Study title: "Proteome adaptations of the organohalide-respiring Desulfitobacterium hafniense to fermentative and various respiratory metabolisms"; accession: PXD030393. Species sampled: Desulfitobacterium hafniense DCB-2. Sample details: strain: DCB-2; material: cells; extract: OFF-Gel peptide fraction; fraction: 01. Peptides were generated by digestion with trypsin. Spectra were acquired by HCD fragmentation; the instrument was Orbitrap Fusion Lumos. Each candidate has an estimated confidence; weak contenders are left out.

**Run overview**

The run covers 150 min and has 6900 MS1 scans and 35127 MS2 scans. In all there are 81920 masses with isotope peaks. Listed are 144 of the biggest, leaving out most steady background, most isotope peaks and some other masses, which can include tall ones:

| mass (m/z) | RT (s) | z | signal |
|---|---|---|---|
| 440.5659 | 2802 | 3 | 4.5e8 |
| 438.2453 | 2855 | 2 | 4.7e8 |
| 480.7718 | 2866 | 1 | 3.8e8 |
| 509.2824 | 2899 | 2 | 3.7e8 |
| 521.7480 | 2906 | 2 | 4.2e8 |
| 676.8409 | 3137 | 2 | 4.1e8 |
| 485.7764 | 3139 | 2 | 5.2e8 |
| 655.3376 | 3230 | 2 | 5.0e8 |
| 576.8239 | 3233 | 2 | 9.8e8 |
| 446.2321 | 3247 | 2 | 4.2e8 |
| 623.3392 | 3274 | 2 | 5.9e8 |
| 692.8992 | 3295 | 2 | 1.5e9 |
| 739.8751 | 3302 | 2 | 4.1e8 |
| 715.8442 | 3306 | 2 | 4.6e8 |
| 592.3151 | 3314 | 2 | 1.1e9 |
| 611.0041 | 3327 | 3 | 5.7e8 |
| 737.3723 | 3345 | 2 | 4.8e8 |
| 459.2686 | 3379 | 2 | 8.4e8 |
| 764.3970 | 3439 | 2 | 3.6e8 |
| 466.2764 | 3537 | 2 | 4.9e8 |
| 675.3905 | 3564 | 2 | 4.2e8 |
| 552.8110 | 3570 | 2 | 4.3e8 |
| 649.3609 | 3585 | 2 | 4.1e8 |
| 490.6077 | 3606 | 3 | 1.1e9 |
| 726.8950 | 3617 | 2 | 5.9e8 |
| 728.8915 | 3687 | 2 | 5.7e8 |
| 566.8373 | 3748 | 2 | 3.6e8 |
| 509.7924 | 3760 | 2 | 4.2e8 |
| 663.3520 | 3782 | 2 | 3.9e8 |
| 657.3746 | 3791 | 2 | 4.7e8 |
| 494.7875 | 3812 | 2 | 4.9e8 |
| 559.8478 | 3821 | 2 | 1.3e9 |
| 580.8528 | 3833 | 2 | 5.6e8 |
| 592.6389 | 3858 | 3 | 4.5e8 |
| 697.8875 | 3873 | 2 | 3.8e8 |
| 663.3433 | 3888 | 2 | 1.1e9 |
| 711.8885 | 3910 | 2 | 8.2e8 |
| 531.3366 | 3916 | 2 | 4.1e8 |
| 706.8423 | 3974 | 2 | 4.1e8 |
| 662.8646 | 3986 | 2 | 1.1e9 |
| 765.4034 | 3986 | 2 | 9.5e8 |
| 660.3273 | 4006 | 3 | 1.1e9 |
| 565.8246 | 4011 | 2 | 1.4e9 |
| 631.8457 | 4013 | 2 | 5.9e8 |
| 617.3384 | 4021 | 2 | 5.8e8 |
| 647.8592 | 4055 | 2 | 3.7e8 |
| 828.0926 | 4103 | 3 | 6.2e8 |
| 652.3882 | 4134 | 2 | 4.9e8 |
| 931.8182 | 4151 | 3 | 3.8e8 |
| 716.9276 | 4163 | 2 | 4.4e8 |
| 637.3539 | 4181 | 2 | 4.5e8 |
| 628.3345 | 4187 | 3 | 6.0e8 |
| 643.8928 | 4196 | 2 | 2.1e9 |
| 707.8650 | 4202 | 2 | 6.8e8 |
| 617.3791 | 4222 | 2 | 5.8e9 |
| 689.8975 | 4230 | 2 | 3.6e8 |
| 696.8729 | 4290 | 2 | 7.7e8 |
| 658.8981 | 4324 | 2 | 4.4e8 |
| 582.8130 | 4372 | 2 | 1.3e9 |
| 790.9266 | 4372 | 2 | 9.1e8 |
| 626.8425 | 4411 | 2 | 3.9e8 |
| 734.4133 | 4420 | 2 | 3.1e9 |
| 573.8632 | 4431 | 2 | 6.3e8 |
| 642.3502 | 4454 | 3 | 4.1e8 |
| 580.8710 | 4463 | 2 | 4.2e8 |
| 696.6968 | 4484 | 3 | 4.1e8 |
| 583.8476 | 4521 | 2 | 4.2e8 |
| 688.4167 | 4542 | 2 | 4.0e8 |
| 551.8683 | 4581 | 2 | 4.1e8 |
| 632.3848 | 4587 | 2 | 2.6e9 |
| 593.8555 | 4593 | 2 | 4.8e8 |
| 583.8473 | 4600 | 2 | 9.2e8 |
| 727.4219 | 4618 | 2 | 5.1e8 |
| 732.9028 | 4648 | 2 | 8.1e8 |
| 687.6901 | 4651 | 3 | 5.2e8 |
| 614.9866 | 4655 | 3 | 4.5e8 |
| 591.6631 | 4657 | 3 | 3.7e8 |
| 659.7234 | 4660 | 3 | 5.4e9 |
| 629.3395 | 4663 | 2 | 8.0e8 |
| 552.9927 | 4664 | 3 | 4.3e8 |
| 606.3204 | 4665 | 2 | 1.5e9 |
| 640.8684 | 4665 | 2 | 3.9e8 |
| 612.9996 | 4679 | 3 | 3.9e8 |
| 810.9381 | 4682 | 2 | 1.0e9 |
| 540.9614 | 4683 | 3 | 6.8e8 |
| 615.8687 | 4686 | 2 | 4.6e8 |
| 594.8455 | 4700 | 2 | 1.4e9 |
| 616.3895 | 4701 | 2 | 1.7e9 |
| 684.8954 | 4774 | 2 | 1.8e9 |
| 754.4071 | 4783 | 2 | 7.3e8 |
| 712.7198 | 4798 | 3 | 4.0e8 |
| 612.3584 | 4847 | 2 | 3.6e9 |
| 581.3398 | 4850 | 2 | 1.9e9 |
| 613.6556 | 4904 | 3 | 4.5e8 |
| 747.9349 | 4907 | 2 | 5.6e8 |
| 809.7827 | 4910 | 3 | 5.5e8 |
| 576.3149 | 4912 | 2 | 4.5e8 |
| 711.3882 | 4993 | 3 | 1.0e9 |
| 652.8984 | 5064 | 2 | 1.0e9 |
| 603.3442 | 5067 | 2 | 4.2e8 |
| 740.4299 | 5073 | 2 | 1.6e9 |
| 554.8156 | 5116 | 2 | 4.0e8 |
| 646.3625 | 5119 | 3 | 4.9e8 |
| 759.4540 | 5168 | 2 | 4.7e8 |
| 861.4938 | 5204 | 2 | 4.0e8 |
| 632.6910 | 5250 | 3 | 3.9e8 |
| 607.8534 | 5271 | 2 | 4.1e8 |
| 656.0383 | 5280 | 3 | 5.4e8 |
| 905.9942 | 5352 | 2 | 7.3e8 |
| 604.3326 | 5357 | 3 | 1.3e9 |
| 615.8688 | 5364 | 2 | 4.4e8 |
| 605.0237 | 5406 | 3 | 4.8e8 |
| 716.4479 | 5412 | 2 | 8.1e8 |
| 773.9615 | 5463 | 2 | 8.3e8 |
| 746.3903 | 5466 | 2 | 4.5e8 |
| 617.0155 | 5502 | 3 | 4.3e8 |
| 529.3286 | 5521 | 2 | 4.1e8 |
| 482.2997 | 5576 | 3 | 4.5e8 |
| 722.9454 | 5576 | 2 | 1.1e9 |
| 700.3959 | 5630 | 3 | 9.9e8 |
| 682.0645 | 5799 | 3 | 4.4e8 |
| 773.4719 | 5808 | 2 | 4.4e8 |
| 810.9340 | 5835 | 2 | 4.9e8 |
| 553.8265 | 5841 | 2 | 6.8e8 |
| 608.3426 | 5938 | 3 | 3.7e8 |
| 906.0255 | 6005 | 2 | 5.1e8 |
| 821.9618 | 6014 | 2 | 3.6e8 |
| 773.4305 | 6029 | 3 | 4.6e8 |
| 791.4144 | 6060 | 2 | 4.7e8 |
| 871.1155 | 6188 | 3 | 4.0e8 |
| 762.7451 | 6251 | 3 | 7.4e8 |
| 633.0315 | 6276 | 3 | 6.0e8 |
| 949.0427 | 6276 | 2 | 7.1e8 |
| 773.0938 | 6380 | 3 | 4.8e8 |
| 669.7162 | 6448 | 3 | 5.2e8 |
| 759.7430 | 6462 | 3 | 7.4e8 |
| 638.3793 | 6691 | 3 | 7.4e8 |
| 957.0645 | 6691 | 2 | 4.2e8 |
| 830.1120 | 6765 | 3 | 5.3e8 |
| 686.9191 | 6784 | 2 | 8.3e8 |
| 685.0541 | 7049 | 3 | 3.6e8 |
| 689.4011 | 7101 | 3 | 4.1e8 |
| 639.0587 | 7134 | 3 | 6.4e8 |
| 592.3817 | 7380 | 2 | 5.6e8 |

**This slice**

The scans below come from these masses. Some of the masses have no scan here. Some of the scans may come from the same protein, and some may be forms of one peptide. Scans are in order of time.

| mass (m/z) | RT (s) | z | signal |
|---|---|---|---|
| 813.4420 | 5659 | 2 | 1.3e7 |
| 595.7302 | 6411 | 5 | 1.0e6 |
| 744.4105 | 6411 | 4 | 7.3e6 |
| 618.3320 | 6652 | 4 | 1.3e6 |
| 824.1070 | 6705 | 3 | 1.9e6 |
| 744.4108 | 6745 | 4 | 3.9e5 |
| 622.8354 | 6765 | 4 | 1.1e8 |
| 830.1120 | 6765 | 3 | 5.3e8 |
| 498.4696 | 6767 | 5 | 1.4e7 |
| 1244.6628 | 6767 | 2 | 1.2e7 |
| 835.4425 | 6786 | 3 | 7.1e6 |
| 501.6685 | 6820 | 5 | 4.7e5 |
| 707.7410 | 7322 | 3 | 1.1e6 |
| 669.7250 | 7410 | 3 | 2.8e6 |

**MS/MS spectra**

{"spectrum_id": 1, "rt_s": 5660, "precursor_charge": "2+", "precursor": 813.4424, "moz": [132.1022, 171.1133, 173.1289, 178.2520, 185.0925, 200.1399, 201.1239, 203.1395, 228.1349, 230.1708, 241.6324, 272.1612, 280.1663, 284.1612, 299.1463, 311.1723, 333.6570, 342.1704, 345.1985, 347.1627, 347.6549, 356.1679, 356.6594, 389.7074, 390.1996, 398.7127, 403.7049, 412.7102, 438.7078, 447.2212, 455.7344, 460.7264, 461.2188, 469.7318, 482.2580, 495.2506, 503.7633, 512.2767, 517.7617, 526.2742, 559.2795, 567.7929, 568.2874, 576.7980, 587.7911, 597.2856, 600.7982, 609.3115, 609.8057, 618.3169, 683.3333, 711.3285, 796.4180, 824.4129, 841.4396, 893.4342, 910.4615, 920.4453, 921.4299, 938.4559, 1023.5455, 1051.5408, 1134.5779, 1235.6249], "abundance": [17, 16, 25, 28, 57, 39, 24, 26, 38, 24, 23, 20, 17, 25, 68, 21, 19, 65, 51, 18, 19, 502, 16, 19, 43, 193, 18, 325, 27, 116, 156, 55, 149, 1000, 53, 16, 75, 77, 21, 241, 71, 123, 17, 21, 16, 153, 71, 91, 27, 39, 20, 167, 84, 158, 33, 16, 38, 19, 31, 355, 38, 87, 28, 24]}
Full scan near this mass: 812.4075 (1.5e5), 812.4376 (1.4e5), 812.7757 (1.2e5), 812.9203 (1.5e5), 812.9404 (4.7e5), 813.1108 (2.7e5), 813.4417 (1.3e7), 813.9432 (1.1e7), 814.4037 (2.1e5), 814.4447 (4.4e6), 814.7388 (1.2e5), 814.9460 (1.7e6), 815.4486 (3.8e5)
Best hit: [+229.1629]-DHDNLNITTVAAL - 99%
Source protein: Peptidoglycan-binding LysM (Dhaf_2242, B8FSR2)
Annotated peaks: {"y1": 132.1022, "internal-VA": 171.1133, "internal-TV-CO": 173.1289, "internal-NL-CO": 200.1399, "internal-TV": 201.1239, "y2": 203.1395, "internal-NL": 228.1349, "whole tag": 230.1708, "internal-TVA": 272.1612, "b1": 345.1985, "b6-H2O++": 460.7264, "b6-NH3++": 461.2188, "b6++": 469.7318, "b2": 482.2580, "b7-NH3++": 517.7617, "b7++": 526.2742, "b8-H2O++": 567.7929, "b8-NH3++": 568.2874, "b8++": 576.7980, "b3": 597.2856, "b9-H2O++": 618.3169, "a4": 683.3333, "b4": 711.3285, "a5": 796.4180, "b5": 824.4129, "a6": 910.4615, "b6-H2O": 920.4453, "b6-NH3": 921.4299, "b6": 938.4559, "a7": 1023.5455, "b7": 1051.5408, "b8-H2O": 1134.5779, "b9-H2O": 1235.6249}

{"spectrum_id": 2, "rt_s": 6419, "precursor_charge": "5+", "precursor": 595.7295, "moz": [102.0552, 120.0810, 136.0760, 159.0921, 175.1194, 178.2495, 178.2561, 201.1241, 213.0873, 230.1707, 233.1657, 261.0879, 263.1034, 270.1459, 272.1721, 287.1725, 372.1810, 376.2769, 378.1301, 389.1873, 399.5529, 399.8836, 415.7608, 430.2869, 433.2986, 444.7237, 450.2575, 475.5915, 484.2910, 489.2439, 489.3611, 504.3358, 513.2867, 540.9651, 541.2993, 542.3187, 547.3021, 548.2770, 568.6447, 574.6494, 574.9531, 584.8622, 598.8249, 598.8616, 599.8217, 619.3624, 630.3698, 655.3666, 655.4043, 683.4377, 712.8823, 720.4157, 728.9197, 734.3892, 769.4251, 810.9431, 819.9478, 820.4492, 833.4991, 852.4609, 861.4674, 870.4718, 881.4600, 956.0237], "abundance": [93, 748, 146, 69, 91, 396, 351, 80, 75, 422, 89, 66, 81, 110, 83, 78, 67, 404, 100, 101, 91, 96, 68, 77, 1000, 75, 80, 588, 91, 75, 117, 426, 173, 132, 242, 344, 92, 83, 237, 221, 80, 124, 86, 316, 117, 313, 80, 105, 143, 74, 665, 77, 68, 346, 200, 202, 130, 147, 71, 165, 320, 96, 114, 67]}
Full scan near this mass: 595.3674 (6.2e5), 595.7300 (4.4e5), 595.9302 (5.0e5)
Best hit: [+229.1629]-QK[+229.1629]DHDNLN[+0.9840]ITTVAALFDDAGK[+229.1629] - 95%
Source protein: Peptidoglycan-binding LysM (Dhaf_2242, B8FSR2)
Annotated peaks: {"immonium F": 120.0810, "internal-TV": 201.1241, "whole tag": 230.1707, "internal-FD": 263.1034, "y1": 376.2769, "internal-FDD": 378.1301, "b6+++": 399.5529, "b6+++ isotope": 399.8836, "b3++": 415.7608, "y2": 433.2986, "b8+++": 475.5915, "b4++": 484.2910, "y3": 504.3358, "b9+++": 513.2867, "b6++": 598.8249, "y4": 619.3624, "b7++": 655.3666, "b8++": 712.8823, "y5": 734.3892, "b9++": 769.4251, "b10-H2O++": 810.9431, "b10++": 819.9478, "b10++ isotope": 820.4492, "b11-H2O++": 861.4674, "b11++": 870.4718, "y6": 881.4600}

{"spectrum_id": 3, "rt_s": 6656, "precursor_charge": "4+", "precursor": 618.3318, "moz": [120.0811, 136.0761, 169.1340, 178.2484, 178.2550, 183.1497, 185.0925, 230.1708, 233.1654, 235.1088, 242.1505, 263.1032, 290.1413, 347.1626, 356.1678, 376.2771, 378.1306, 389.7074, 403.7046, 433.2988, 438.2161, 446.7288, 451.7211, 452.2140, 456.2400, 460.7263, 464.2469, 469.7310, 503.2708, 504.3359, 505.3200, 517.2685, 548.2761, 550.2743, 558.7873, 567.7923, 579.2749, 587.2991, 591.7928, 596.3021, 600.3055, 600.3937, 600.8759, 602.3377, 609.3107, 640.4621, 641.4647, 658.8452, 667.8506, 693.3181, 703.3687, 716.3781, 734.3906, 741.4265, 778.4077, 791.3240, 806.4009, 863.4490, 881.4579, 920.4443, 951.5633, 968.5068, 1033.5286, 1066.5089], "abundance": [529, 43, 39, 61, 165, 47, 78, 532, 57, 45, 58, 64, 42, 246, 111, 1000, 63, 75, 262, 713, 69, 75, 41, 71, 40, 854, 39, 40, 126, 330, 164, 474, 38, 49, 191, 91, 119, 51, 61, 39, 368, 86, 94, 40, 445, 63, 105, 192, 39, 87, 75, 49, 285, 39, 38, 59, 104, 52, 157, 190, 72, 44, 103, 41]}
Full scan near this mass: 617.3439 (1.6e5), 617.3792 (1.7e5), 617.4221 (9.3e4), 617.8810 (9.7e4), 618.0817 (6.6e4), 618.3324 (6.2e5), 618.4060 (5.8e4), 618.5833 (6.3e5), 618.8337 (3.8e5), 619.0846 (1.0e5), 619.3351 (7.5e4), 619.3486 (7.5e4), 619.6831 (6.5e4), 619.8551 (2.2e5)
Best hit: unknown

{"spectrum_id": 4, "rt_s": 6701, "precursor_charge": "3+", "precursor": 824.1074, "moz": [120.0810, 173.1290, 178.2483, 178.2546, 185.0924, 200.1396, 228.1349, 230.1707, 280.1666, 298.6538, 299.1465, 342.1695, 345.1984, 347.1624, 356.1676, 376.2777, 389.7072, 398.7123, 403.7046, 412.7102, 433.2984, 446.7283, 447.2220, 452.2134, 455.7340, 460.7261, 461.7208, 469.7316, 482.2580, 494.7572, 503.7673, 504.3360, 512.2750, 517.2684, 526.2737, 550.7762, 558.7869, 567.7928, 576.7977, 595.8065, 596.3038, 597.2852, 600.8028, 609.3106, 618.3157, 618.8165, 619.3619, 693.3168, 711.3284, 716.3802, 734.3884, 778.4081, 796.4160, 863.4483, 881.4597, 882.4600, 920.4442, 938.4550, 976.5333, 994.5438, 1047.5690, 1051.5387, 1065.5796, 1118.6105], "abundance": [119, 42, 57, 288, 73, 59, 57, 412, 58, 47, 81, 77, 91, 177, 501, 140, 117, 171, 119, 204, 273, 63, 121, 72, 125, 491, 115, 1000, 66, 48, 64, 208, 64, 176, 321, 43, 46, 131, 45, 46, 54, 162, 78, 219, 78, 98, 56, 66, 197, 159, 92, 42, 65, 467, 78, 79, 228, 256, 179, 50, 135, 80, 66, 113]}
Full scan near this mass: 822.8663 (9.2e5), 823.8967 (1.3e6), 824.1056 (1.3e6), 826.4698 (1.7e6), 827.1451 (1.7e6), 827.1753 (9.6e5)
Best hit: none found

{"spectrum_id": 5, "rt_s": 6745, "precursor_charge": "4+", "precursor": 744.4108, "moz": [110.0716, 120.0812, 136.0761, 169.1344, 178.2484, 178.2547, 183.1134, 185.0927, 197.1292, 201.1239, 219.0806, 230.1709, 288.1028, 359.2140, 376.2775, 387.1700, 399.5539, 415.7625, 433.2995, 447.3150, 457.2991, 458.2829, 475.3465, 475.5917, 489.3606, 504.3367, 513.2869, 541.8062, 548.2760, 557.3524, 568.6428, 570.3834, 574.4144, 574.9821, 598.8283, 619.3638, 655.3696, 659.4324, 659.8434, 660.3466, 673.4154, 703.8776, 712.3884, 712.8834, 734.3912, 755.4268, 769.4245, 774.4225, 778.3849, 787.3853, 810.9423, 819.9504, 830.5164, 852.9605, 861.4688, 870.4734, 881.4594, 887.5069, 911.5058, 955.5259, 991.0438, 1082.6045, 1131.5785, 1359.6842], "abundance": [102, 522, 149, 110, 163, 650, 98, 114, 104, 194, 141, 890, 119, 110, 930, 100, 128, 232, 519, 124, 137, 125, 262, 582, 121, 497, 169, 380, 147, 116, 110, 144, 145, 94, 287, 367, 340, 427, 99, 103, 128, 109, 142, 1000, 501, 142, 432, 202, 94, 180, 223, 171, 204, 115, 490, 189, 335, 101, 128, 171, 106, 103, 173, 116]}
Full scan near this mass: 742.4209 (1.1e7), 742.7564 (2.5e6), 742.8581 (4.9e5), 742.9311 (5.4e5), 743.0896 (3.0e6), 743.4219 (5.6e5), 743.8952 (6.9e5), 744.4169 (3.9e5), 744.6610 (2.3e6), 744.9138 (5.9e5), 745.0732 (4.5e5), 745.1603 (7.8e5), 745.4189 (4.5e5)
The same neutral mass as scan 2, at another charge, but 5 min later. Shared peaks include that scan's b10++, b11++, y1, y2, y3, y4, y5 and y6.
Best hit: [+229.1629]-QK[+229.1629]DHDNLN[+0.9840]ITTVAALFDDAGK[+229.1629] - 98%
Source protein: Peptidoglycan-binding LysM (Dhaf_2242, B8FSR2)
Annotated peaks: {"immonium H": 110.0716, "immonium F": 120.0812, "internal-TV-H2O": 183.1134, "internal-TV": 201.1239, "whole tag": 230.1709, "y1": 376.2775, "b6+++": 399.5539, "b3++": 415.7625, "y2": 433.2995, "b8+++": 475.5917, "y3": 504.3367, "b9+++": 513.2869, "b5++": 541.8062, "b6++": 598.8283, "y4": 619.3638, "b7++": 655.3696, "b8-H2O++": 703.8776, "b8++": 712.8834, "y5": 734.3912, "b9++": 769.4245, "b10-H2O++": 810.9423, "b10++": 819.9504, "b3": 830.5164, "b11-H2O++": 861.4688, "b11++": 870.4734, "y6": 881.4594, "b13++": 955.5259, "b14++": 991.0438, "b5": 1082.6045}

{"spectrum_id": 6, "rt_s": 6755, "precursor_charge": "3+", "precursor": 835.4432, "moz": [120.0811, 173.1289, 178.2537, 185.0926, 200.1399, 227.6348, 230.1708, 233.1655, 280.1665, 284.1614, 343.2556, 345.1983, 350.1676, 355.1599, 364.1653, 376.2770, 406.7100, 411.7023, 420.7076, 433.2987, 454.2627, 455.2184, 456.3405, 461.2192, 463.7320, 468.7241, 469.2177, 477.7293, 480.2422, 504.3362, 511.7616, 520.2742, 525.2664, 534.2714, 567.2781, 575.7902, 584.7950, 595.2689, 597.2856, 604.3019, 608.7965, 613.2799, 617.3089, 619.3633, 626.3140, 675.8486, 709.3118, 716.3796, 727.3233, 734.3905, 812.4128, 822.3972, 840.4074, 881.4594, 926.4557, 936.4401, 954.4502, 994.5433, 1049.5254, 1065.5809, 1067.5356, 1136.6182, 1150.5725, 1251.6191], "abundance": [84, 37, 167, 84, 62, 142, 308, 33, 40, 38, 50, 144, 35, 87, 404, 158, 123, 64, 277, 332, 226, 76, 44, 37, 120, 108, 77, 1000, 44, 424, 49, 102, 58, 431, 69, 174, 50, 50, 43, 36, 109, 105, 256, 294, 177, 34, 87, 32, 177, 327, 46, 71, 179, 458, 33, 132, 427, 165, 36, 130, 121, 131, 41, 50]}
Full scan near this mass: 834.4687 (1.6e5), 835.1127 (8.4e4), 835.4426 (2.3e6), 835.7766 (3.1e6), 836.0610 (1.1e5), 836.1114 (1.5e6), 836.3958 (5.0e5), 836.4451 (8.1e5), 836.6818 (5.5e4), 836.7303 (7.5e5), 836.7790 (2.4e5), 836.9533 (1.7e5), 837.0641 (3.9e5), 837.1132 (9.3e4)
Relative to scan 2, the neutral mass is about 470.30 Da lighter. Recurring here: that scan's y1, y2, y3, y4, y5 and y6. Shifted by that mass, divided by the ion's charge: that scan's b8++ to 477.7293 (b6++ here), b9++ to 534.2714 (b7++ here), b10++ to 584.7950 (b8++ here).
Best hit: [+229.1629]-DH[+15.9949]DNLNITTVAALFDDAGK[+229.1629] - 75%; another sequence or form - 25%
Source protein: Peptidoglycan-binding LysM (Dhaf_2242, B8FSR2), if the peptide is right
Annotated peaks: {"immonium F": 120.0811, "whole tag": 230.1708, "b1": 345.1983, "b4-H2O++": 355.1599, "b4++": 364.1653, "y1": 376.2770, "b5-H2O++": 411.7023, "b5++": 420.7076, "y2": 433.2987, "b6-H2O++": 468.7241, "b6-NH3++": 469.2177, "b6++": 477.7293, "b2-H2O": 480.2422, "y3": 504.3362, "b7-H2O++": 525.2664, "b7++": 534.2714, "b8-H2O++": 575.7902, "b8++": 584.7950, "b3-H2O": 595.2689, "b3": 613.2799, "y4": 619.3633, "b9-H2O++": 626.3140, "b10-H2O++": 675.8486, "b4-H2O": 709.3118, "y5-H2O": 716.3796, "b4": 727.3233, "y5": 734.3905, "a5": 812.4128, "b5-H2O": 822.3972, "b5": 840.4074, "y6": 881.4594, "a6": 926.4557, "b6-H2O": 936.4401, "b6": 954.4502, "y7": 994.5433, "b7-H2O": 1049.5254, "y8": 1065.5809, "b7": 1067.5356, "y9": 1136.6182, "b8-H2O": 1150.5725, "b9-H2O": 1251.6191}

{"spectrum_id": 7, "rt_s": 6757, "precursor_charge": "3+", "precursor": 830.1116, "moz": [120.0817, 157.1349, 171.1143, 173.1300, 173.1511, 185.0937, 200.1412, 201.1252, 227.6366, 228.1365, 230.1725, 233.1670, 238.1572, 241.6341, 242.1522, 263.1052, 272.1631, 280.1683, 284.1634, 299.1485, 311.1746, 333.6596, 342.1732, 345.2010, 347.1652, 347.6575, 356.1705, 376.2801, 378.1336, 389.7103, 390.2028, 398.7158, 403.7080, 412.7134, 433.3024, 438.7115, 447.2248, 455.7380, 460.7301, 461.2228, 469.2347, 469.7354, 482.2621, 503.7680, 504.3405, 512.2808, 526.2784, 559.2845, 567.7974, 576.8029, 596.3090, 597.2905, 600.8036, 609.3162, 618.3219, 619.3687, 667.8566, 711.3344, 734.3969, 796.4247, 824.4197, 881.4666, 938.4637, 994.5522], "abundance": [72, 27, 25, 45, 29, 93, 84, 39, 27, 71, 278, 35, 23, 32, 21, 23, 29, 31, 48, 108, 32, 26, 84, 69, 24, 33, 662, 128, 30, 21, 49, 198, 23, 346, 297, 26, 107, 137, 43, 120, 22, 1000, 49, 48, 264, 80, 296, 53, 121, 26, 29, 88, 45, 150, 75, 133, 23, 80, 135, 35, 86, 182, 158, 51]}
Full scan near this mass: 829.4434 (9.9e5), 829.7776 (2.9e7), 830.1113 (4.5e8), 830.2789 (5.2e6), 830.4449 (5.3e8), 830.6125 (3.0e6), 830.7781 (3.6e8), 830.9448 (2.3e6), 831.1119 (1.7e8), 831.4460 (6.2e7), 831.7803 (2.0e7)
Compared with scan 1, the neutral mass is about 862.44 Da heavier. The peaks in common include scan 1's b2, b3, b4, b5, b6, b6++, b7++ and b8++. Shifted by that mass: that scan's y1 to 994.5522 (y7 here).
Best hit: [+229.1629]-DHDNLNITTVAALFDDAGK[+229.1629] - 99%
Source protein: Peptidoglycan-binding LysM (Dhaf_2242, B8FSR2)
Annotated peaks: {"immonium F": 120.0817, "internal-VA": 171.1143, "internal-TV-CO": 173.1300, "internal-NL-CO": 200.1412, "internal-TV": 201.1252, "internal-NL": 228.1365, "whole tag": 230.1725, "b2++": 241.6341, "internal-VAA": 242.1522, "internal-FD": 263.1052, "internal-TVA": 272.1631, "b3++": 299.1485, "b1": 345.2010, "b4-H2O++": 347.1652, "b4-NH3++": 347.6575, "b4++": 356.1705, "y1": 376.2801, "internal-FDD": 378.1336, "b5-H2O++": 403.7080, "b5++": 412.7134, "y2": 433.3024, "b6-H2O++": 460.7301, "b6-NH3++": 461.2228, "b6++": 469.7354, "b2": 482.2621, "y3": 504.3405, "b7++": 526.2784, "b8-H2O++": 567.7974, "b8++": 576.8029, "b3": 597.2905, "b9-H2O++": 618.3219, "y4": 619.3687, "b10-H2O++": 667.8566, "b4": 711.3344, "y5": 734.3969, "a5": 796.4247, "b5": 824.4197, "y6": 881.4666, "b6": 938.4637, "y7": 994.5522}

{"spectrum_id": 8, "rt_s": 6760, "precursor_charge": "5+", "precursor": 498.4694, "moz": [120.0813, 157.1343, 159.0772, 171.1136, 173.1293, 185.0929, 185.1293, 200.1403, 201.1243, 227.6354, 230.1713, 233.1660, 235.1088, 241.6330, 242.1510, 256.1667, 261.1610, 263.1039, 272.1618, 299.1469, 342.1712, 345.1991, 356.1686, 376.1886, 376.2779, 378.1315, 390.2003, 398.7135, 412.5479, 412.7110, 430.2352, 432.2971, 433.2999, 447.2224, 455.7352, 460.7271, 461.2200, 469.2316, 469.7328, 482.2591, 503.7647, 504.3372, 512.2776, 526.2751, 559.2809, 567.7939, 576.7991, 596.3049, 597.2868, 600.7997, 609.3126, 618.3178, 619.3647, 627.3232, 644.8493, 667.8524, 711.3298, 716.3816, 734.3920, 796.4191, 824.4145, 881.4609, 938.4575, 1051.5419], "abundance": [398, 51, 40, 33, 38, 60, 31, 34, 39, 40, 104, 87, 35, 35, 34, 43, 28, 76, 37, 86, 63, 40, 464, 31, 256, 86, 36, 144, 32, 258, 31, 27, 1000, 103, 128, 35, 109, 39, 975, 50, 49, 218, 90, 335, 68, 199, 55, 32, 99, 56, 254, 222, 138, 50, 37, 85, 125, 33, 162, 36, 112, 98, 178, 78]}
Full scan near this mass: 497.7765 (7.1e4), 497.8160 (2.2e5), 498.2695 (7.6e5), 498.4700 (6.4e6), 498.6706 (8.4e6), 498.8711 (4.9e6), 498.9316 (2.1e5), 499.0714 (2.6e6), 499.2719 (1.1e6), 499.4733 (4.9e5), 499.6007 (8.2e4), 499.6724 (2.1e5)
The same neutral mass as scan 7, at another charge and at about the same time. Recurring here: scan 7's b7++, b8++, y1, y2, y3, y4, y5 and y6.
Best hit: [+229.1629]-DHDNLNITTVAALFDDAGK[+229.1629] - 99%
Source protein: Peptidoglycan-binding LysM (Dhaf_2242, B8FSR2)
Annotated peaks: {"immonium F": 120.0813, "internal-AL-CO": 157.1343, "internal-VA": 171.1136, "internal-TV-CO": 173.1293, "internal-AL": 185.1293, "internal-TV": 201.1243, "whole tag": 230.1713, "internal-LF-CO": 233.1660, "internal-FD-CO": 235.1088, "b2++": 241.6330, "internal-VAA": 242.1510, "internal-AAL": 256.1667, "internal-LF": 261.1610, "internal-FD": 263.1039, "internal-TVA": 272.1618, "b3++": 299.1469, "b1": 345.1991, "b4++": 356.1686, "internal-LFD": 376.1886, "y1": 376.2779, "internal-FDD": 378.1315, "b5++": 412.7110, "internal-NITT": 430.2352, "y2": 433.2999, "b6-H2O++": 460.7271, "b6-NH3++": 461.2200, "b6++": 469.7328, "b2": 482.2591, "y3": 504.3372, "b7++": 526.2751, "b8-H2O++": 567.7939, "b8++": 576.7991, "b3": 597.2868, "b9-H2O++": 618.3178, "y4": 619.3647, "b9++": 627.3232, "b10-H2O++": 667.8524, "b4": 711.3298, "y5-H2O": 716.3816, "y5": 734.3920, "a5": 796.4191, "b5": 824.4145, "y6": 881.4609, "b6": 938.4575, "b7": 1051.5419}

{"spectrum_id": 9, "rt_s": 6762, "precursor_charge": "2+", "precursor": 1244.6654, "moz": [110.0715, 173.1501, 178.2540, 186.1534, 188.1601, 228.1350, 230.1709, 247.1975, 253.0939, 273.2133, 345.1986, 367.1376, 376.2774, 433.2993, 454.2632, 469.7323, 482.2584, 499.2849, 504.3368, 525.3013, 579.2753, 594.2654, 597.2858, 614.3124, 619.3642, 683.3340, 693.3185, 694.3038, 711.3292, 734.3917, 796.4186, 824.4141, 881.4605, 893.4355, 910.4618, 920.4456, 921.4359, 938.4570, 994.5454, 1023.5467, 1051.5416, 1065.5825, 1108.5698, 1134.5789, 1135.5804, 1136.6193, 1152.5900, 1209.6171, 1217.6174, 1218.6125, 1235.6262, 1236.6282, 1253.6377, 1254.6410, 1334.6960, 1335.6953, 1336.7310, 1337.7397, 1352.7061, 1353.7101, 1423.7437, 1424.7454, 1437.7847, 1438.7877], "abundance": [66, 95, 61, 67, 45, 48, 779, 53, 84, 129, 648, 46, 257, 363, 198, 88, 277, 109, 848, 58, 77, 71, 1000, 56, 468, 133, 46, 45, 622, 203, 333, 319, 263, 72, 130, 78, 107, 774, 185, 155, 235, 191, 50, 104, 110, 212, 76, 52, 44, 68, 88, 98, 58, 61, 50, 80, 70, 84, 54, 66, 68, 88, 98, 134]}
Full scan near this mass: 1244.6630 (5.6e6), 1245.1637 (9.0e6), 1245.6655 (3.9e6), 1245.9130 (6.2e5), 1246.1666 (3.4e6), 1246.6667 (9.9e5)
Same neutral mass as scan 7, in a different charge state and at about the same time. The peaks in common include scan 7's b6, y1, y2, y3, y4, y5, y6 and y7.
Best hit: [+229.1629]-DHDNLNITTVAALFDDAGK[+229.1629] - 99%
Source protein: Peptidoglycan-binding LysM (Dhaf_2242, B8FSR2)
Annotated peaks: {"immonium H": 110.0715, "internal-NL": 228.1350, "whole tag": 230.1709, "internal-HD": 253.0939, "b1": 345.1986, "internal-HDN": 367.1376, "y1": 376.2774, "y2": 433.2993, "a2": 454.2632, "b2": 482.2584, "y3": 504.3368, "b3-H2O": 579.2753, "b3": 597.2858, "y4": 619.3642, "a4": 683.3340, "b4-H2O": 693.3185, "b4-NH3": 694.3038, "b4": 711.3292, "y5": 734.3917, "a5": 796.4186, "b5": 824.4141, "y6": 881.4605, "a6": 910.4618, "b6-H2O": 920.4456, "b6-NH3": 921.4359, "b6": 938.4570, "y7": 994.5454, "a7": 1023.5467, "b7": 1051.5416, "y8": 1065.5825, "b8-H2O": 1134.5789, "b8-H2O isotope": 1135.5804, "y9": 1136.6193, "b8": 1152.5900, "b9-H2O": 1235.6262, "b9-H2O isotope": 1236.6282, "b9": 1253.6377, "b9 isotope": 1254.6410, "b10-H2O": 1334.6960, "b10-H2O isotope": 1335.6953, "y11": 1336.7310, "y11 isotope": 1337.7397, "b10": 1352.7061, "b10 isotope": 1353.7101, "b11": 1423.7437, "b11 isotope": 1424.7454, "y12": 1437.7847, "y12 isotope": 1438.7877}

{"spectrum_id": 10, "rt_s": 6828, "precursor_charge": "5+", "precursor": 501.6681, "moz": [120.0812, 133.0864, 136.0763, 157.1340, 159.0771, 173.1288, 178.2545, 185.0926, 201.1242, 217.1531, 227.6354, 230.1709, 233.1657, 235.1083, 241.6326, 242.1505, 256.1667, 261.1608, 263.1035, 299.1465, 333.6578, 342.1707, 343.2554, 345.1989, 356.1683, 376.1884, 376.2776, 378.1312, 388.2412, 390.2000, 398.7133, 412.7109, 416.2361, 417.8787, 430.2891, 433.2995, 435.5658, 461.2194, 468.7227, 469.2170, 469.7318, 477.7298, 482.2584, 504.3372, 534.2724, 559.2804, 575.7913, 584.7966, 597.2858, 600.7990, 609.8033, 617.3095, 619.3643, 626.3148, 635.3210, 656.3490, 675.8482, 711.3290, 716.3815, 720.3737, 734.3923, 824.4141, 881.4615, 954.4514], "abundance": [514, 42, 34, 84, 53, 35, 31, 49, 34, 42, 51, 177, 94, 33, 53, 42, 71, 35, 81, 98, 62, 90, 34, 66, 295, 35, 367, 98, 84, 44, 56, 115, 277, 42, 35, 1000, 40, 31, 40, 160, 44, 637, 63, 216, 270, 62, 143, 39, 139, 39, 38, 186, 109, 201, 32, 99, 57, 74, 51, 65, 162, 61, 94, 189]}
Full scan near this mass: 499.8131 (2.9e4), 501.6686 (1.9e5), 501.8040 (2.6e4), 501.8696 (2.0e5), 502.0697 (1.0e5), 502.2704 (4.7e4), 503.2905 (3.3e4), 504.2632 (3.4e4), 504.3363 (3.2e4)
Best hit: unidentified

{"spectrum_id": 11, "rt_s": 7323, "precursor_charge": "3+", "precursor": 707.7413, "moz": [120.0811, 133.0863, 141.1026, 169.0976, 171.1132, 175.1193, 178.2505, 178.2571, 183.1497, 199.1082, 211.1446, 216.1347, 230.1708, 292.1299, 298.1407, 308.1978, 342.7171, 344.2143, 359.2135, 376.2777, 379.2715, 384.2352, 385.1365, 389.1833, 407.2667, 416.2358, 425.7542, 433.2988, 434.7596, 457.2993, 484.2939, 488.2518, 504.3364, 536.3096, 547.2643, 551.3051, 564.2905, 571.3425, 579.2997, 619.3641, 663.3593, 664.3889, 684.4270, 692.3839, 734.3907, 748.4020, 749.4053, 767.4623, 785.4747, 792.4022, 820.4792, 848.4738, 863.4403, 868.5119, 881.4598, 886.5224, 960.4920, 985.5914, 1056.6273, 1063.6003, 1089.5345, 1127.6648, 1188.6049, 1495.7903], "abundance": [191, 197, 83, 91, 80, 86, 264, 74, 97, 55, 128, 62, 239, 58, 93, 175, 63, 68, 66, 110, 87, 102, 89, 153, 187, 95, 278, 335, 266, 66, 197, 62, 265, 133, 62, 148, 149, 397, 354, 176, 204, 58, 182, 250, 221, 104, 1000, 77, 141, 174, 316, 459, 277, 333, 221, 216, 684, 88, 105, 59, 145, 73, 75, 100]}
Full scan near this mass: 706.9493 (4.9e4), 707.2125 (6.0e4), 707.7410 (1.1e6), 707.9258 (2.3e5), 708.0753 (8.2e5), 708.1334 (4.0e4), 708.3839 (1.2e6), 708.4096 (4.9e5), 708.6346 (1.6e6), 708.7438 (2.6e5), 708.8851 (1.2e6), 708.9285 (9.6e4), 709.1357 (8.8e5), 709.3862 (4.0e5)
Compared with scan 8, this peptide measures about 367.11 Da lighter. The peaks in common include that scan's y1, y2, y3, y4, y5 and y6. Moved by the same mass: that scan's b4 to 344.2143 (b1 here), b5 to 457.2993 (b2 here), b6 to 571.3425 (b3 here), b7 to 684.4270 (b4 here).
Best hit: [+229.1629]-NLNITTVAALFDDAGK[+229.1629] - 99%
Source protein: Peptidoglycan-binding LysM (Dhaf_2242, B8FSR2)
Annotated peaks: {"immonium F": 120.0811, "whole tag": 230.1708, "b1": 344.2143, "y1": 376.2777, "y2": 433.2988, "b2": 457.2993, "y3": 504.3364, "b3": 571.3425, "y4": 619.3641, "b4": 684.4270, "y5": 734.3907, "b5-H2O": 767.4623, "b5": 785.4747, "b6-H2O": 868.5119, "y6": 881.4598, "b6": 886.5224, "b7": 985.5914, "b8": 1056.6273, "b9": 1127.6648}

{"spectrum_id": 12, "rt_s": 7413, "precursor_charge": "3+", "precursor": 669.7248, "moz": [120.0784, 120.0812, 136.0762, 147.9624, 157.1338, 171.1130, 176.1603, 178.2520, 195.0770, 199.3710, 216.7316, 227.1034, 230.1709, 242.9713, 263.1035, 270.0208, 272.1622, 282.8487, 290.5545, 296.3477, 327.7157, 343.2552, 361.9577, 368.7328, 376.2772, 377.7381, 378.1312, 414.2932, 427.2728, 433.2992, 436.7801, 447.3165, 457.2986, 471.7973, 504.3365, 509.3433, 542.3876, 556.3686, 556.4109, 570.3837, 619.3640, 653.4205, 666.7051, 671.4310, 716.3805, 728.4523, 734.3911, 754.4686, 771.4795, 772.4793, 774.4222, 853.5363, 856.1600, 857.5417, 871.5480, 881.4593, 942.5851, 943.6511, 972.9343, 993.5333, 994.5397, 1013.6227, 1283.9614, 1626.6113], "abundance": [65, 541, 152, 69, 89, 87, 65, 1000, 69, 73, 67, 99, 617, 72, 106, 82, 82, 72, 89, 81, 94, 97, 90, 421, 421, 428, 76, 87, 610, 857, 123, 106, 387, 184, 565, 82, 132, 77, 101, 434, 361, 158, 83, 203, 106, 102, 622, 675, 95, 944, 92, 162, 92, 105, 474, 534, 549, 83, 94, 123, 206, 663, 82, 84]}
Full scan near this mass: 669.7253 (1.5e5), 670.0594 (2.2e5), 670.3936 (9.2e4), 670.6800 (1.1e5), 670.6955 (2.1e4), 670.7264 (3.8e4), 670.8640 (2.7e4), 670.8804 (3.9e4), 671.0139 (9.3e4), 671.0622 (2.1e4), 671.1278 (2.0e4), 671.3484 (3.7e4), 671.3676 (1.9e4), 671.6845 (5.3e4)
Against scan 11, this peptide measures about 114.05 Da lighter. Shared peaks include that scan's y1, y2, y3, y4, y5 and y6. Moved by the same mass: that scan's b2 to 343.2552 (b1 here), b3 to 457.2986 (b2 here), b4 to 570.3837 (b3 here), b5 to 671.4310 (b4 here), b6 to 772.4793 (b5 here).
Best hit: [+229.1629]-LNITTVAALFDDAGK[+229.1629] - 99%
Source protein: Peptidoglycan-binding LysM (Dhaf_2242, B8FSR2)
Annotated peaks: {"immonium F": 120.0812, "internal-VA": 171.1130, "whole tag": 230.1709, "internal-FD": 263.1035, "internal-TVA": 272.1622, "b1": 343.2552, "y1": 376.2772, "internal-FDD": 378.1312, "y2": 433.2992, "b2": 457.2986, "y3": 504.3365, "a3": 542.3876, "b3": 570.3837, "y4": 619.3640, "b4-H2O": 653.4205, "b4": 671.4310, "y5-H2O": 716.3805, "y5": 734.3911, "b5-H2O": 754.4686, "b5": 772.4793, "b6-H2O": 853.5363, "b6": 871.5480, "y6": 881.4593, "b7": 942.5851, "y7": 994.5397, "b8": 1013.6227}

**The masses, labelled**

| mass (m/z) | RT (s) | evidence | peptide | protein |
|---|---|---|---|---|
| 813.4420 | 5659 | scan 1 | [+229.1629]-DHDNLNITTVAAL | Peptidoglycan-binding LysM (B8FSR2) |
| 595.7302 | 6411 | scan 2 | [+229.1629]-QK[+229.1629]DHDNLN[+0.9840]ITTVAALFDDAGK[+229.1629] | Peptidoglycan-binding LysM (B8FSR2) |
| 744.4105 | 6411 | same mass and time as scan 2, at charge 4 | [+229.1629]-QK[+229.1629]DHDNLN[+0.9840]ITTVAALFDDAGK[+229.1629] | Peptidoglycan-binding LysM (B8FSR2) |
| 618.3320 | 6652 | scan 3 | unknown | - |
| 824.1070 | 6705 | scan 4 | unknown | - |
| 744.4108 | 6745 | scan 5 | [+229.1629]-QK[+229.1629]DHDNLN[+0.9840]ITTVAALFDDAGK[+229.1629] | Peptidoglycan-binding LysM (B8FSR2) |
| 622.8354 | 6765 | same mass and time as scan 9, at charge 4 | [+229.1629]-DHDNLNITTVAALFDDAGK[+229.1629] | Peptidoglycan-binding LysM (B8FSR2) |
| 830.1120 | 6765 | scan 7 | [+229.1629]-DHDNLNITTVAALFDDAGK[+229.1629] | Peptidoglycan-binding LysM (B8FSR2) |
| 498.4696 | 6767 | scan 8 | [+229.1629]-DHDNLNITTVAALFDDAGK[+229.1629] | Peptidoglycan-binding LysM (B8FSR2) |
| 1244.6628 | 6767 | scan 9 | [+229.1629]-DHDNLNITTVAALFDDAGK[+229.1629] | Peptidoglycan-binding LysM (B8FSR2) |
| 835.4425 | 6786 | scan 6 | [+229.1629]-DH[+15.9949]DNLNITTVAALFDDAGK[+229.1629] (uncertain) | Peptidoglycan-binding LysM (B8FSR2), if the peptide is right |
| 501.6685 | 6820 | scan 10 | unknown | - |
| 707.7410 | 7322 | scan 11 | [+229.1629]-NLNITTVAALFDDAGK[+229.1629] | Peptidoglycan-binding LysM (B8FSR2) |
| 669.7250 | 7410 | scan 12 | [+229.1629]-LNITTVAALFDDAGK[+229.1629] | Peptidoglycan-binding LysM (B8FSR2) |

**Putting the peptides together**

- Scans 1, 2, 5, 7, 8, 9, 11 and 12: 5 peptides of Peptidoglycan-binding LysM (Dhaf_2242, B8FSR2). These scans cover residues 158-178 of its 334 residues. Scan 6 may belong here too.